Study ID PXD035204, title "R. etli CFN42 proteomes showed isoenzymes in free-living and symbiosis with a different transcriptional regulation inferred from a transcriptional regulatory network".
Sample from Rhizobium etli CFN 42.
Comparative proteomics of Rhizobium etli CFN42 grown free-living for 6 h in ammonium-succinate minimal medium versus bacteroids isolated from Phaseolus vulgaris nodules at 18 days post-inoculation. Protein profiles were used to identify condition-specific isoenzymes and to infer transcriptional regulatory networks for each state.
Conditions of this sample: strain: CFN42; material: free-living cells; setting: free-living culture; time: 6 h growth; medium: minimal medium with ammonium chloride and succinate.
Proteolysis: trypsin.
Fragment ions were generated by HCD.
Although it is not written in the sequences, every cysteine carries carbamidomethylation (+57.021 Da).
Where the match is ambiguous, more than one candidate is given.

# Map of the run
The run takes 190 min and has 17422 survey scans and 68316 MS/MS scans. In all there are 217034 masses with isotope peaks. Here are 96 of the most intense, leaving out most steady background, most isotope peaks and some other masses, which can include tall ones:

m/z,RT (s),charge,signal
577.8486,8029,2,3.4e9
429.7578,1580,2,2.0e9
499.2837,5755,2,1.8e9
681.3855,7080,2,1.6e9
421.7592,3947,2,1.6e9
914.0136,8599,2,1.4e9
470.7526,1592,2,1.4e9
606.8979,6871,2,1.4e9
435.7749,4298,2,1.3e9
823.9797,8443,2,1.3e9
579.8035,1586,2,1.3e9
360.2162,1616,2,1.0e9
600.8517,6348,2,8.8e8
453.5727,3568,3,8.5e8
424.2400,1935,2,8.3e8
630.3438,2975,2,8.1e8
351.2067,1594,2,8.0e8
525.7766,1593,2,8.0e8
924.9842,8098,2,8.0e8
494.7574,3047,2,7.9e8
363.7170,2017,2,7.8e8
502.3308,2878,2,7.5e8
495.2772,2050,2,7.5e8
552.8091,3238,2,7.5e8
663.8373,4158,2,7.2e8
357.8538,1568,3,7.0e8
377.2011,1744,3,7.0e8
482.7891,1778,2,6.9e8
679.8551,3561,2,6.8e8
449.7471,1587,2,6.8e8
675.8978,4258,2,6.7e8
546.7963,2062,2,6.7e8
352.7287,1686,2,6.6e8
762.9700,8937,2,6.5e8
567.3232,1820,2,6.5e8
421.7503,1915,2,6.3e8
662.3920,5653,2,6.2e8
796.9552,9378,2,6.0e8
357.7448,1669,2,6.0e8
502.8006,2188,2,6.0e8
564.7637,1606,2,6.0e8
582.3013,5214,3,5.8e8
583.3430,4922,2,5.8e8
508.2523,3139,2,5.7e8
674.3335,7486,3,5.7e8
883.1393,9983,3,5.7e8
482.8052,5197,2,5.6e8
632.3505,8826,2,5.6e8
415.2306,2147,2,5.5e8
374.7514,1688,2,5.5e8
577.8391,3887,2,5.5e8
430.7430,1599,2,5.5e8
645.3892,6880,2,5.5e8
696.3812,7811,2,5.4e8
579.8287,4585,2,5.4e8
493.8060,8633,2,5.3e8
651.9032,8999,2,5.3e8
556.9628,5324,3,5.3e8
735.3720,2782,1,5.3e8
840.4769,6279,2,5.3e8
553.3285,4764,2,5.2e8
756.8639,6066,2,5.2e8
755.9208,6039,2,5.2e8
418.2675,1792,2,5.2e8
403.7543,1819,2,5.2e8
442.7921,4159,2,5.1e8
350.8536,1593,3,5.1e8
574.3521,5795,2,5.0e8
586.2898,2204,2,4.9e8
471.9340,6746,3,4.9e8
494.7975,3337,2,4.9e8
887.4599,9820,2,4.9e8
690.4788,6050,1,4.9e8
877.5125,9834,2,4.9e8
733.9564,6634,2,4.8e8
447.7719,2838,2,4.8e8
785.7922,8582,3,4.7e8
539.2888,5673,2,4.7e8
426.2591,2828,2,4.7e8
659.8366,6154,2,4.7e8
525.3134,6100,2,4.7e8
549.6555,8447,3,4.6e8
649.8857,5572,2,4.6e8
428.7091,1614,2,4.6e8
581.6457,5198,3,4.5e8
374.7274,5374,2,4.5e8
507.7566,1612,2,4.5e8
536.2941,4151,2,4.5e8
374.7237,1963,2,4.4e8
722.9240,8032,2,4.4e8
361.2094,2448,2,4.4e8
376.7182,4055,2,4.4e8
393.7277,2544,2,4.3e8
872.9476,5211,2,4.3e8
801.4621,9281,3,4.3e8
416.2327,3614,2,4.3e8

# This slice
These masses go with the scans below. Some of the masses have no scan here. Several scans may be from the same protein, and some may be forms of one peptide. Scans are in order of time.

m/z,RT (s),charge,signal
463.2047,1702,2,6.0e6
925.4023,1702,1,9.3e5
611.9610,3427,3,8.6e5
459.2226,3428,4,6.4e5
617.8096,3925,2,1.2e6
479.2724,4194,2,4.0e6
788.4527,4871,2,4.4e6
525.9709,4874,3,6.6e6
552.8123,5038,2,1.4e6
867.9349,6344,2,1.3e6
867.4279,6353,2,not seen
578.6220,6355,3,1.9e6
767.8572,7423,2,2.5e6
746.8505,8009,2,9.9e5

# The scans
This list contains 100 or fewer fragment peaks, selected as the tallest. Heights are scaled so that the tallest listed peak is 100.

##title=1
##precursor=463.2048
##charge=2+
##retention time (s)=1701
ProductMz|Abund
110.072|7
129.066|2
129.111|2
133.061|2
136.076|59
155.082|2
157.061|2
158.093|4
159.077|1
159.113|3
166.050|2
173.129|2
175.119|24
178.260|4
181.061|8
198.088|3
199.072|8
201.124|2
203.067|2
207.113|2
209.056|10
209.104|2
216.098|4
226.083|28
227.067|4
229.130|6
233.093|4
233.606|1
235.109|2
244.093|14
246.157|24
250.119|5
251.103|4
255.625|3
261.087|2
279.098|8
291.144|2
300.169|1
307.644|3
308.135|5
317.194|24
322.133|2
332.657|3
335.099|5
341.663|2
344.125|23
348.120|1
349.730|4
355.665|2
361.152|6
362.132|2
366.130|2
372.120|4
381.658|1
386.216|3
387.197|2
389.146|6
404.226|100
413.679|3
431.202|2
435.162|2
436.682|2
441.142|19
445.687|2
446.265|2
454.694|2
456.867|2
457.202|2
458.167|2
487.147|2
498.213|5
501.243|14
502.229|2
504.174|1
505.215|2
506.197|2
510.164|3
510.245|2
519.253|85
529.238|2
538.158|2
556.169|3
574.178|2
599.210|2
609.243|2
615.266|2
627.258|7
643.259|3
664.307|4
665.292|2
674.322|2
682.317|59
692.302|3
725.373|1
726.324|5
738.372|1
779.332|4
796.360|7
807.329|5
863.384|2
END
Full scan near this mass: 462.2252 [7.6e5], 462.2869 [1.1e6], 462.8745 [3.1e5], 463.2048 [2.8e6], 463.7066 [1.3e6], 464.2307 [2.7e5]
Rank 1: ENYDSAAR (prob. 0.99)
Assignments: 404.23 is y4 | 519.25 is y5 | 682.32 is y6 | 136.08 is imm. Y | 226.08 is b2-H2O | 317.19 is y3 | 246.16 is y2 | 175.12 is y1 | 501.24 is y5-H2O | 244.09 is b2 | 279.10 is internal-YD | 796.36 is y7 | 229.13 is y2-NH3 | 389.15 is b3-H2O | 251.10 is internal-YD-CO | 227.07 is b2-NH3 | 216.10 is a2 | 158.09 is y1-NH3 | 664.31 is y6-H2O | 779.33 is y7-NH3 | 386.22 is y4-H2O | 332.66 is y6-H2O++ | 341.66 is y6++ | 502.23 is y5-NH3 | 665.29 is y6-NH3 | 454.69 is precursor-NH3++ | 387.20 is y4-NH3 | 203.07 is internal-DS | 366.13 is internal-YDS | 300.17 is y3-NH3 | 159.08 is internal-SA | 504.17 is b4-H2O | 348.12 is internal-YDS-H2O
Probably mixed in: QADHAHVEYCR, charge 3, m/z 462.54; its peaks: 498.21 is y3 | 627.26 is y4 | 726.32 is y5 | 863.38 is y6

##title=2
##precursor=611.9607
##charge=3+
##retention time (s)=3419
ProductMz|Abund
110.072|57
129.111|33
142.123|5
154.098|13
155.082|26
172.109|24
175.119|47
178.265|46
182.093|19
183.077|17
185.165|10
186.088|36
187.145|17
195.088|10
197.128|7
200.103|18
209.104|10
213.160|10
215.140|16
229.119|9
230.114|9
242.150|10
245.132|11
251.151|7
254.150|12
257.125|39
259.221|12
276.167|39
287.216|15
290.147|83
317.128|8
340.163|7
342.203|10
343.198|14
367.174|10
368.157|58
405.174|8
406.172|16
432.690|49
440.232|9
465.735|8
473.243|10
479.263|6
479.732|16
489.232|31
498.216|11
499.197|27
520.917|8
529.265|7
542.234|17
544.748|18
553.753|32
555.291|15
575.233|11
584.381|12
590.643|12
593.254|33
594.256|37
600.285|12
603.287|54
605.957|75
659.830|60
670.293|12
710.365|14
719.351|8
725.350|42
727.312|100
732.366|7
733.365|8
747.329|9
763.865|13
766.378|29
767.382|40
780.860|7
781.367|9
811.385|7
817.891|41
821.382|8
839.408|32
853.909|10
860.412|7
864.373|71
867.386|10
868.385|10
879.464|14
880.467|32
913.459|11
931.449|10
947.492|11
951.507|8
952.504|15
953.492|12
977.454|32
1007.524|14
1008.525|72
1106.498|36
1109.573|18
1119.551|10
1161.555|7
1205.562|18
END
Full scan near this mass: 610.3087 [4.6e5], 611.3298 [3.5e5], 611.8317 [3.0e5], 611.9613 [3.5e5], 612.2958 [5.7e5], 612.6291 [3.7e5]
Rank 1: QAGQMLVEIHGQHDDR (prob. 0.99)
Assignments: 727.31 is y6 | 290.15 is y2 | 605.96 is precursor-H2O+++ | 864.37 is y7 | 659.83 is y11++ | 368.16 is b4-NH3 | 110.07 is imm. H | 603.29 is y10++ | 432.69 is y7++ | 175.12 is y1 | 725.35 is y12++ | 817.89 is y14++ | 257.13 is b3 | 186.09 is internal-GQ | 1106.50 is y9 | 977.45 is y8 | 839.41 is b8-H2O | 553.75 is y9++ | 489.23 is y8++ | 499.20 is b5-NH3 | 172.11 is a2 | 182.09 is b2-H2O | 200.10 is b2 | 544.75 is y9-H2O++ | 1205.56 is y10 | 183.08 is b2-NH3 | 542.23 is y4 | 710.37 is b7-H2O | 763.87 is b14-H2O++ | 670.29 is y5 | 245.13 is internal-ML | 498.22 is b5-H2O | 342.20 is internal-LVE | 367.17 is b4-H2O | 195.09 is internal-HG | 185.17 is internal-LV-CO | 213.16 is internal-LV | 473.24 is internal-MLVE | 229.12 is internal-VE | 781.37 is y13-NH3++ isotope | 405.17 is y3 | 317.13 is internal-GQM | 821.38 is b15-H2O++ | 251.15 is internal-IH | 780.86 is y13-NH3++ | 479.26 is internal-VEIH

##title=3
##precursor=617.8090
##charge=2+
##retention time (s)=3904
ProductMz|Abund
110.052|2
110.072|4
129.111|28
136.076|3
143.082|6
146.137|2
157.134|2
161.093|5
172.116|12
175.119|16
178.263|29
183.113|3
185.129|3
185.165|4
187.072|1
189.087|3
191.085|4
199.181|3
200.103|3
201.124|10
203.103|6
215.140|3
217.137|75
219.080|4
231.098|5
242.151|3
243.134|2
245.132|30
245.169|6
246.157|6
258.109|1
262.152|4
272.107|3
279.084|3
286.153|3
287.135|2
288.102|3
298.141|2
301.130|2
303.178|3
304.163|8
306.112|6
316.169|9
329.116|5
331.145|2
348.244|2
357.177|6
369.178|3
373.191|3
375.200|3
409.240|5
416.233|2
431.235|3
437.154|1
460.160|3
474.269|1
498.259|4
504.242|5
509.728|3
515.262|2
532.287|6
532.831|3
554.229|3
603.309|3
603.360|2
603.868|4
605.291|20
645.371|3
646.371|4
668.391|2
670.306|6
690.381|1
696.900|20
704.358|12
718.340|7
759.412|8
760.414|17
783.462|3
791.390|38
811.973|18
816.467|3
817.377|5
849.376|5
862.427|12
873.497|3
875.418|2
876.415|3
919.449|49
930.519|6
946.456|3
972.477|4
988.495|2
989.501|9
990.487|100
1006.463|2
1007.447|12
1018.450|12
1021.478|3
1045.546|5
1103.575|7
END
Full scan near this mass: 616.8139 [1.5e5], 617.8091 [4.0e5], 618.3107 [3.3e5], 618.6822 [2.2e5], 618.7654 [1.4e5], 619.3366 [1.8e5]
Rank 1: MLAGASVTEEAR (prob. 0.99)
Assignments: 990.49 is y10 | 217.14 is a2 | 919.45 is y9 | 791.39 is y7 | 245.13 is b2 | 605.29 is y5 | 175.12 is y1 | 862.43 is y8 | 704.36 is y6 | 201.12 is internal-VT | 316.17 is b3 | 1103.58 is y11 | 203.10 is internal-TE-CO | 246.16 is y2 | 231.10 is internal-TE | 504.24 is y4 | 972.48 is y10-H2O | 183.11 is internal-VT-H2O | 200.10 is internal-AGA | 373.19 is b4 | 242.15 is internal-LAG | 375.20 is y3 | 185.13 is internal-LA | 287.14 is internal-AGAS | 157.13 is internal-LA-CO
Probably mixed in: TSDGINLTQAGR, charge 2, m/z 616.82; its peaks: 189.09 is b2 | 303.18 is y3 | 431.24 is y4 | 532.29 is y5 | 645.37 is y6 | 759.41 is y7

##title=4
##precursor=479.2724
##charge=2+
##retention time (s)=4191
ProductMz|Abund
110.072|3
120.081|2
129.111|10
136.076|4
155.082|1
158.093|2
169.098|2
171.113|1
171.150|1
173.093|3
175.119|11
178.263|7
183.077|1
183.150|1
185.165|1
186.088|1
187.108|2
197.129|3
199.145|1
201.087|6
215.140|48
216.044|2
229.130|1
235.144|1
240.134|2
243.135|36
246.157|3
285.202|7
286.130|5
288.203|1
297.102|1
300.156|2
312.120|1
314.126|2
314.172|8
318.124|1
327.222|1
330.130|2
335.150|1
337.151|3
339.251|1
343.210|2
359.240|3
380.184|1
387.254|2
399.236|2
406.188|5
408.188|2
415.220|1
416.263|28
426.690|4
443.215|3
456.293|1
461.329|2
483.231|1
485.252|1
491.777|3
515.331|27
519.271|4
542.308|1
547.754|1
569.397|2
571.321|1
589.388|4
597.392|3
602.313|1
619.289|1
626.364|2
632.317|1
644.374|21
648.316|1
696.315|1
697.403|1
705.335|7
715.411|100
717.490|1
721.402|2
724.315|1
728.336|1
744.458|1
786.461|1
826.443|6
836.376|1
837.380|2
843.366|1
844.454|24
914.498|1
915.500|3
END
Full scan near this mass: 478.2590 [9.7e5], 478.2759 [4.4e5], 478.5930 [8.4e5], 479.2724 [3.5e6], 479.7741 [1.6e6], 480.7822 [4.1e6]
Rank 1: LEAEVGLAR (prob. 0.99)
Assignments: 715.41 is y7 | 215.14 is a2 | 243.14 is b2 | 416.26 is y4 | 515.33 is y5 | 844.45 is y8 | 644.37 is y6 | 175.12 is y1 | 314.17 is b3 | 201.09 is internal-EA | 826.44 is y8-H2O | 173.09 is internal-EA-CO | 246.16 is y2 | 443.22 is b4 | 359.24 is y3 | 300.16 is internal-AEV | 399.24 is y4-NH3 | 330.13 is internal-EAE | 626.36 is y6-H2O | 158.09 is y1-NH3 | 697.40 is y7-H2O | 312.12 is internal-EAE-H2O | 415.22 is a4 | 183.08 is internal-EA-H2O | 229.13 is y2-NH3 | 171.11 is internal-GL

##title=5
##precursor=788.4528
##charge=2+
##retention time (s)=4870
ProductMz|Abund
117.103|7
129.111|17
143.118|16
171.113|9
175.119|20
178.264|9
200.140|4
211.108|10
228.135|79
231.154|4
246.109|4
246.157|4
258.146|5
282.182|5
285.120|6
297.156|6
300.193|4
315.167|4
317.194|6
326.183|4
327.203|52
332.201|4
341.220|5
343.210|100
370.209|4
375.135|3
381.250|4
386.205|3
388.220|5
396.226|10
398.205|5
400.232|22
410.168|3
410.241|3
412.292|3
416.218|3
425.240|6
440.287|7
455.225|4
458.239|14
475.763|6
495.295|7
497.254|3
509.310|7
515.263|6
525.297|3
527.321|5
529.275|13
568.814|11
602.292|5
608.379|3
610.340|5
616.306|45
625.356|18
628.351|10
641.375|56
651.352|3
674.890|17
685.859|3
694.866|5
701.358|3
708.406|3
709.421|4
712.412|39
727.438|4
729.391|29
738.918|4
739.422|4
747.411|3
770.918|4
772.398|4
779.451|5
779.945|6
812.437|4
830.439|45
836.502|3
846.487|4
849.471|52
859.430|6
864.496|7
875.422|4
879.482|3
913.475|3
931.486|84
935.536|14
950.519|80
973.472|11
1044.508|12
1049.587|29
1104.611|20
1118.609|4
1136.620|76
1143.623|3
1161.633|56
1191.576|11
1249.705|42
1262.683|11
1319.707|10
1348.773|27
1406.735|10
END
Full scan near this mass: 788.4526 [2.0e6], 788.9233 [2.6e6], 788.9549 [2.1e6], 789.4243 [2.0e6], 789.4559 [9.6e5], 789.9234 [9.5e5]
Rank 1: VQVLSVTHAPQVAAR (prob. 0.99)
Assignments: 950.52 is y9 | 228.14 is b2 | 1136.62 is y11 | 641.38 is y6 | 849.47 is y8 | 327.20 is b3 | 1249.71 is y12 | 712.41 is y7 | 1049.59 is y10 | 1348.77 is y13 | 175.12 is y1 | 625.36 is y12++ | 674.89 is y13++ | 143.12 is internal-VA-CO | 935.54 is b9 | 568.81 is y11++ | 211.11 is b2-NH3 | 396.23 is internal-APQV | 171.11 is internal-VA | 440.29 is b4 | 509.31 is b5-H2O | 864.50 is b8 | 779.95 is precursor-NH3++ | 317.19 is y3 | 425.24 is y8++ | 297.16 is internal-APQ | 475.76 is y9++ | 527.32 is b5 | 341.22 is internal-QVL | 779.45 is precursor-H2O++ | 282.18 is internal-VLS-H2O | 739.42 is y14++ isotope | 738.92 is y14++ | 1118.61 is y11-H2O | 846.49 is b8-H2O | 200.14 is a2 | 370.21 is internal-QVAA | 709.42 is b7-H2O | 300.19 is internal-VLS | 246.16 is y2 | 727.44 is b7 | 1143.62 is b11-NH3 | 525.30 is y10++ | 608.38 is b6-H2O | 836.50 is a8 | 412.29 is a4

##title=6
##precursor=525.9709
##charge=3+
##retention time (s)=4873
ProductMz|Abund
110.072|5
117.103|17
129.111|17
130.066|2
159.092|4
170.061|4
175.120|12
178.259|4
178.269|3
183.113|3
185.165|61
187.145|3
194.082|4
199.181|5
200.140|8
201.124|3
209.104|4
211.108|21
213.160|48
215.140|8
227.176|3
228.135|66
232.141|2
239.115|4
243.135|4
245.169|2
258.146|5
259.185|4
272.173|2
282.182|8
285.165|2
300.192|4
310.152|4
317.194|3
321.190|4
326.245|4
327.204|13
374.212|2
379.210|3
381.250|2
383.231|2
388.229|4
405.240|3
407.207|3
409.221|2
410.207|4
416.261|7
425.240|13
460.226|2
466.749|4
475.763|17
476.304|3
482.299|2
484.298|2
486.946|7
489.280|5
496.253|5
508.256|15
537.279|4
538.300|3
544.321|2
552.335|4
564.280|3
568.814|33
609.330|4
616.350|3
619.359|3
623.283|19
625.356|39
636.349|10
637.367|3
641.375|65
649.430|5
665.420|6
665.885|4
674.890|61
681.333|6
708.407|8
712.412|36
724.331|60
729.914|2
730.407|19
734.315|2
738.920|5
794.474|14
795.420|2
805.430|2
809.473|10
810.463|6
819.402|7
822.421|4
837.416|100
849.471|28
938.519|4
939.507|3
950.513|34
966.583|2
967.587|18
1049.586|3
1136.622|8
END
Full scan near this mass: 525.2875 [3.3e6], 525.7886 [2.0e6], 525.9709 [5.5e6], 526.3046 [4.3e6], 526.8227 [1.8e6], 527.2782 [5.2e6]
Same neutral mass as scan 5, at another charge and at about the same time. Shared peaks include that scan's y9, y9++, y10, y11, y11++, y12++, y13++ and y14++.
Rank 1: VQVLSVTHAPQVAAR (prob. 0.99)
Assignments: 228.14 is b2 | 641.38 is y6 | 674.89 is y13++ | 625.36 is y12++ | 712.41 is y7 | 950.51 is y9 | 568.81 is y11++ | 849.47 is y8 | 211.11 is b2-NH3 | 730.41 is y14-NH3++ | 475.76 is y9++ | 327.20 is b3 | 425.24 is y8++ | 175.12 is y1 | 1136.62 is y11 | 200.14 is a2 | 282.18 is internal-VLS-H2O | 416.26 is y4 | 110.07 is imm. H | 738.92 is y14++ | 321.19 is y6++ | 300.19 is internal-VLS | 239.12 is internal-TH | 665.89 is b13++ | 209.10 is internal-HA | 310.15 is internal-THA | 317.19 is y3 | 183.11 is internal-LS-H2O | 1049.59 is y10 | 201.12 is internal-LS | 616.35 is y12-H2O++ | 729.91 is y14-H2O++ | 544.32 is y5 | 409.22 is internal-VTHA
Probably mixed in: VLLTDTTMR, charge 2, m/z 525.29; its peaks: 213.16 is b2 | 326.25 is b3 | 407.21 is y3 | 508.26 is y4 | 623.28 is y5 | 724.33 is y6 | 837.42 is y7

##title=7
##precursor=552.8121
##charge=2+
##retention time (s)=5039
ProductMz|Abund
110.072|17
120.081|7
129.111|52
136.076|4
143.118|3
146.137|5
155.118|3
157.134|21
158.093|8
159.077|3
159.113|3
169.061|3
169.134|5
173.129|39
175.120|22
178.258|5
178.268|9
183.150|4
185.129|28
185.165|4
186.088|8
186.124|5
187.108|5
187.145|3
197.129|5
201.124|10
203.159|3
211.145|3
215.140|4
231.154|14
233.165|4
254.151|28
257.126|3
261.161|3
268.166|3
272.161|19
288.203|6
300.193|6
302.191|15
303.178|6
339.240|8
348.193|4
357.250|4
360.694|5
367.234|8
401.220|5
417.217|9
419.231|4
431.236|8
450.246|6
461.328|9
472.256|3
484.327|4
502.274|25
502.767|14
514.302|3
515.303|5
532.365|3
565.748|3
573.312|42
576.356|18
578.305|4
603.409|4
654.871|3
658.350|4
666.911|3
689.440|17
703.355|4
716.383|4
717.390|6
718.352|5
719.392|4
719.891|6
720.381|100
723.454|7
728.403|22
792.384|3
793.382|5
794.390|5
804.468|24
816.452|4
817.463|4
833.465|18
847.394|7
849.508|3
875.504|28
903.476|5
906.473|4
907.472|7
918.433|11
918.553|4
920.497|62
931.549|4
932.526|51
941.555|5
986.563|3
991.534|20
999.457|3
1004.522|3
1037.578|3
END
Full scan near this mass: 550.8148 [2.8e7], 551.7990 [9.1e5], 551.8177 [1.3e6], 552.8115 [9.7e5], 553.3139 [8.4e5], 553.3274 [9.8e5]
Rank 1: IASIFAAQQR (prob. 0.99)
Assignments: 720.38 is y6 | 920.50 is y8 | 573.31 is y5 | 173.13 is internal-SI-CO | 185.13 is b2 | 254.15 is b3-H2O | 502.27 is y4 | 175.12 is y1 | 157.13 is a2 | 991.53 is y9 | 272.16 is b3 | 833.47 is y7 | 201.12 is internal-SI | 367.23 is b4-H2O | 431.24 is y3 | 158.09 is y1-NH3 | 120.08 is imm. F | 303.18 is y2 | 360.69 is y6++ | 903.48 is y8-NH3 | 348.19 is internal-SIF | 703.36 is y6-NH3 | 419.23 is internal-ASIF | 233.17 is internal-IF-CO | 261.16 is internal-IF | 159.08 is internal-AS | 514.30 is b5-H2O
Probably mixed in: NAAEWDELR, charge 2, m/z 552.26; its peaks: 186.09 is b2 | 257.13 is b3 | 288.20 is y2 | 718.35 is y5 | 847.39 is y6 | 918.43 is y7

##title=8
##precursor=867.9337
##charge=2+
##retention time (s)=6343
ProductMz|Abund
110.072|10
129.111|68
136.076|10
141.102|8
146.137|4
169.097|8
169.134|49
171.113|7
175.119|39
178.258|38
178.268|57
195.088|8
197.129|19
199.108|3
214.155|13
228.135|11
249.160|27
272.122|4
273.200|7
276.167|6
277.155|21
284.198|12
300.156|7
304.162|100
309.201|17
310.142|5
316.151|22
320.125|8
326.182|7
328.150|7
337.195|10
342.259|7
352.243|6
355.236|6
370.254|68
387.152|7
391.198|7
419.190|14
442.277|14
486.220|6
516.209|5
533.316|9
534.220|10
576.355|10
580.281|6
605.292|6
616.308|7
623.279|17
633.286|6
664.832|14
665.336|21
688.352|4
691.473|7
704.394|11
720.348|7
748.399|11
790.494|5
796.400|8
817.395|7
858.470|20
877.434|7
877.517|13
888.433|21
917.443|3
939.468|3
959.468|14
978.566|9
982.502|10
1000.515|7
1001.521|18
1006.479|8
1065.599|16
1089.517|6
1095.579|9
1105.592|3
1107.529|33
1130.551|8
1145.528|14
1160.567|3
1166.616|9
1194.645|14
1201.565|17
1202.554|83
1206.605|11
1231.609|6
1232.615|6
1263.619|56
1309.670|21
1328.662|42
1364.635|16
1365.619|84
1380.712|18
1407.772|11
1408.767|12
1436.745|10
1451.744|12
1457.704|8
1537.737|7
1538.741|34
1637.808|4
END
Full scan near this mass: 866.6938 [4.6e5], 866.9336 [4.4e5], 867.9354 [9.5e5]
Rank 1: YLEPTEIAEQHFTR via the M+1 peak (prob. 0.99)
Assignments: 1328.66 is y11 | 175.12 is y1 | 249.16 is a2 | 665.34 is y11++ isotope | 888.43 is y7 | 277.16 is b2 | 1001.52 is y8 | 664.83 is y11++ | 110.07 is imm. H | 136.08 is imm. Y | 1130.55 is y9 | 1457.70 is y12 | 817.40 is y6 | 720.35 is y12-H2O++ | 616.31 is y10++ | 1232.62 is y10 isotope | 1231.61 is y10 | 276.17 is y2 | 688.35 is y5

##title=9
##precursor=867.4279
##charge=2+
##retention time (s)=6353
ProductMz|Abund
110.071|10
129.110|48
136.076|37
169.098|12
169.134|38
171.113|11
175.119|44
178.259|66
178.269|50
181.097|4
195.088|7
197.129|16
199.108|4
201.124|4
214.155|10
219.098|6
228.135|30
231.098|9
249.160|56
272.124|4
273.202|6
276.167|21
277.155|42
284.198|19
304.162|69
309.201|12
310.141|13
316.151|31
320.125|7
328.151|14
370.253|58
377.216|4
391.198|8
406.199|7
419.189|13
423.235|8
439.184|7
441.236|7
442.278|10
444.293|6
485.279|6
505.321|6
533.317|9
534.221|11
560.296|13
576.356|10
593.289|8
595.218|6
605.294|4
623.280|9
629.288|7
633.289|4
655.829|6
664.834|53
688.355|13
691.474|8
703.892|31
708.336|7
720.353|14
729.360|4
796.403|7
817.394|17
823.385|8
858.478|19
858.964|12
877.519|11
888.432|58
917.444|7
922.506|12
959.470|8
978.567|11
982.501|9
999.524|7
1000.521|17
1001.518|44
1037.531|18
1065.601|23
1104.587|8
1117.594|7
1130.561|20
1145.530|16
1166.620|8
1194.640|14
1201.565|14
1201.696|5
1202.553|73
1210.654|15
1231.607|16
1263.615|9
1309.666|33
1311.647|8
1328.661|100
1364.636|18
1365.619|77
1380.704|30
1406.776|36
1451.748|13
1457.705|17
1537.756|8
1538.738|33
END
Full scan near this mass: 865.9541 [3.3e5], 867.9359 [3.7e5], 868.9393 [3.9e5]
Rank 1: YLEPTEIAEQHFTR (prob. 0.99)
Assignments: 1328.66 is y11 | 888.43 is y7 | 249.16 is a2 | 664.83 is y11++ | 175.12 is y1 | 1001.52 is y8 | 277.16 is b2 | 136.08 is imm. Y | 276.17 is y2 | 1130.56 is y9 | 817.39 is y6 | 1457.71 is y12 | 1231.61 is y10 | 720.35 is y12-H2O++ | 328.15 is internal-EPT | 560.30 is y4 | 310.14 is internal-EPT-H2O | 688.36 is y5 | 110.07 is imm. H | 423.24 is y3 | 406.20 is b3 | 441.24 is internal-LEPT | 655.83 is y11-H2O++ | 729.36 is y12++

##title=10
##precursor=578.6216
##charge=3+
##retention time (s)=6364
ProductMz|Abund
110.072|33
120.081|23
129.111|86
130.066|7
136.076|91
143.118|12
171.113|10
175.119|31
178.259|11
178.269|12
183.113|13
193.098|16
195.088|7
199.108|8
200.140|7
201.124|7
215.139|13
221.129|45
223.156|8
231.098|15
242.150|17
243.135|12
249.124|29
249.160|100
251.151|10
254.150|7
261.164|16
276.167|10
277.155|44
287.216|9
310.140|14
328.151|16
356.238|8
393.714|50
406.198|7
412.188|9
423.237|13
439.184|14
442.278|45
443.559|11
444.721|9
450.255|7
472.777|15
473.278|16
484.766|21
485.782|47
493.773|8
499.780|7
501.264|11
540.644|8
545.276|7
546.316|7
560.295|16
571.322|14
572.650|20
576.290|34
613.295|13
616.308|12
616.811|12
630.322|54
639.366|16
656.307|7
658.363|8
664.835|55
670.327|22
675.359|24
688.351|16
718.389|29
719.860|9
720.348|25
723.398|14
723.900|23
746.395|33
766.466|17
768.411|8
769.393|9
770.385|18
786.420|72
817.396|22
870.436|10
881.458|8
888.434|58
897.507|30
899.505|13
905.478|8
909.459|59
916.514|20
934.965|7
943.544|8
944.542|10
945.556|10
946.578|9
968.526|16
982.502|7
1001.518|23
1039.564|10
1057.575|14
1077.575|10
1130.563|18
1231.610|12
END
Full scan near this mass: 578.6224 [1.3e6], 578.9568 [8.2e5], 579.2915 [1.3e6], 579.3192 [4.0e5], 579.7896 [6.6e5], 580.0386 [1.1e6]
Same neutral mass as scan 9, in a different charge state and at about the same time. The peaks in common include scan 9's y4, y5, y6, y7, y8, y9, y10 and y11++.
Rank 1: YLEPTEIAEQHFTR (prob. 0.99)
Assignments: 249.16 is a2 | 136.08 is imm. Y | 888.43 is y7 | 664.84 is y11++ | 277.16 is b2 | 110.07 is imm. H | 175.12 is y1 | 720.35 is y12-H2O++ | 120.08 is imm. F | 1001.52 is y8 | 817.40 is y6 | 1130.56 is y9 | 688.35 is y5 | 560.30 is y4 | 328.15 is internal-EPT | 310.14 is internal-EPT-H2O | 423.24 is y3 | 616.81 is y10++ isotope | 1231.61 is y10 | 616.31 is y10++ | 501.26 is y8++ | 443.56 is y11+++ | 276.17 is y2 | 444.72 is y7++ | 406.20 is b3

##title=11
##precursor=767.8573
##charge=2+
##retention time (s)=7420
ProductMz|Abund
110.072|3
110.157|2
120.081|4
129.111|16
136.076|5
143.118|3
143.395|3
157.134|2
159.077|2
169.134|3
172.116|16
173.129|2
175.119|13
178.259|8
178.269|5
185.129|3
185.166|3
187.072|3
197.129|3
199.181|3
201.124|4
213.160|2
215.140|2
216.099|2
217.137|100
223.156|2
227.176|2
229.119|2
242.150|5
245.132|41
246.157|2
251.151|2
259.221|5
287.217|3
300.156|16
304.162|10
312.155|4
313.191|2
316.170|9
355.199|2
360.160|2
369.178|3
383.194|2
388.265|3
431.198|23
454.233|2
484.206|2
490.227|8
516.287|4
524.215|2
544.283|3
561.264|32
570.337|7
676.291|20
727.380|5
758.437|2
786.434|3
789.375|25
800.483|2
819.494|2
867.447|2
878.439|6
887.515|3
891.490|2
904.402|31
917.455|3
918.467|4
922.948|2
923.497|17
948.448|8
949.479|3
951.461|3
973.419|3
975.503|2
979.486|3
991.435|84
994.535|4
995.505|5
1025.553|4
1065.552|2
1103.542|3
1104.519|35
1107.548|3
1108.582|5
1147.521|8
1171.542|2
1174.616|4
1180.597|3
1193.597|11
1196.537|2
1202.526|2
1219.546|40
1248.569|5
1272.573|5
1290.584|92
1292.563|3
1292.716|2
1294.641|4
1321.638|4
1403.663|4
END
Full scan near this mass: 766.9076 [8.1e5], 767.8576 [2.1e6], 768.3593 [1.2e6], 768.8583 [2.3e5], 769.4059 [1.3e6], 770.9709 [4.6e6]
Rank 1: MIADLSDLDAGEER (prob. 0.99)
Assignments: 217.14 is a2 | 1290.58 is y12 | 991.44 is y9 | 245.13 is b2 | 1219.55 is y11 | 1104.52 is y10 | 561.26 is y5 | 904.40 is y8 | 789.38 is y7 | 431.20 is b4 | 676.29 is y6 | 300.16 is internal-IAD | 175.12 is y1 | 304.16 is y2 | 316.17 is b3 | 490.23 is y4 | 1272.57 is y12-H2O | 516.29 is a5 | 1403.66 is y13 | 201.12 is internal-LS | 973.42 is y9-H2O | 187.07 is internal-AD | 544.28 is b5 | 185.13 is internal-IA | 229.12 is internal-DL | 159.08 is internal-AD-CO | 157.13 is internal-IA-CO | 173.13 is internal-LS-CO | 1202.53 is y11-NH3

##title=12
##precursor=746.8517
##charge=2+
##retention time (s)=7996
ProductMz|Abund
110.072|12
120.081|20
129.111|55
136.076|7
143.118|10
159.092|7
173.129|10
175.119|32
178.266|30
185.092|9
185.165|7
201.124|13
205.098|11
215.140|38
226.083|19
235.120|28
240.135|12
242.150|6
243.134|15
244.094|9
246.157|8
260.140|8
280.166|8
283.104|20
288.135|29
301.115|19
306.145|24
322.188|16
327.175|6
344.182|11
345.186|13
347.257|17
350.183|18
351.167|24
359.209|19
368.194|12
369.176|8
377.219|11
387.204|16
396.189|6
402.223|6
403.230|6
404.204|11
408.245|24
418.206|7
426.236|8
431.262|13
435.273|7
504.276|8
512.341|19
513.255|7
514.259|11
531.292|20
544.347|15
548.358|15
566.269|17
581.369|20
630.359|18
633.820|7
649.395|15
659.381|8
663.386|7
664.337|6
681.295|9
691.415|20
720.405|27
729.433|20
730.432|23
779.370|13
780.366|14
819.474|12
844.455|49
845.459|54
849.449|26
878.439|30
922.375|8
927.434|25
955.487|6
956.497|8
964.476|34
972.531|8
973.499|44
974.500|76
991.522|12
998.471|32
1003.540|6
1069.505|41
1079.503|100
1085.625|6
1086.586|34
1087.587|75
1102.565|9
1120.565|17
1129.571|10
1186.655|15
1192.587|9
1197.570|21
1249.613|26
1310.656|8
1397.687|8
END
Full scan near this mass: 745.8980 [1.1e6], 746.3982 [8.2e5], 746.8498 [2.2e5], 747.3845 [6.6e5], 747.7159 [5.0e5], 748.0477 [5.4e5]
Rank 1: ENGIDDEGDLIFR (prob. 0.99)
Assignments: 1079.50 is y9 | 964.48 is y8 | 175.12 is y1 | 720.41 is y6 | 1249.61 is y11 | 849.45 is y7 | 283.10 is b3-H2O | 120.08 is imm. F | 301.12 is b3 | 226.08 is b2-H2O | 322.19 is y2 | 548.36 is y4 | 1192.59 is y10 | 244.09 is b2 | 435.27 is y3 | 663.39 is y5 | 396.19 is b4-H2O

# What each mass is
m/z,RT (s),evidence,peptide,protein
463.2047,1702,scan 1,ENYDSAAR,recN
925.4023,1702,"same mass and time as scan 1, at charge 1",ENYDSAAR,recN
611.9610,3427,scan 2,QAGQMLVEIHGQHDDR,recN
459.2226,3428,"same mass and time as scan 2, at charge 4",QAGQMLVEIHGQHDDR,recN
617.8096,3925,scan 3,MLAGASVTEEAR,recN
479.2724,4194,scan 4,LEAEVGLAR,recN
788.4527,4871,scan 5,VQVLSVTHAPQVAAR,recN
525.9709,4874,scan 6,VQVLSVTHAPQVAAR,recN
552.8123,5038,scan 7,IASIFAAQQR,Hypothetical conserved protein (Q2K614)
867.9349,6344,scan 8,YLEPTEIAEQHFTR via the M+1 peak,Hypothetical conserved protein (Q2K614)
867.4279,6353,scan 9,YLEPTEIAEQHFTR,Hypothetical conserved protein (Q2K614)
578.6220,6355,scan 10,YLEPTEIAEQHFTR,Hypothetical conserved protein (Q2K614)
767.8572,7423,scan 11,MIADLSDLDAGEER,recN
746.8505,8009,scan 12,ENGIDDEGDLIFR,recN

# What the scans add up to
- Scans 1, 2, 3, 4, 5, 6, 11 and 12: 7 peptides of DNA repair protein RecN (recN, Q2K6D1). These scans cover residues 82-94, 119-134, 328-341, 345-361, 483-497 and 535-546 of its 557 residues.
- Scans 7, 8, 9 and 10: 2 peptides of Hypothetical conserved protein (RHE_CH02955, Q2K614). These scans cover residues 35-44 and 112-125 of its 296 residues.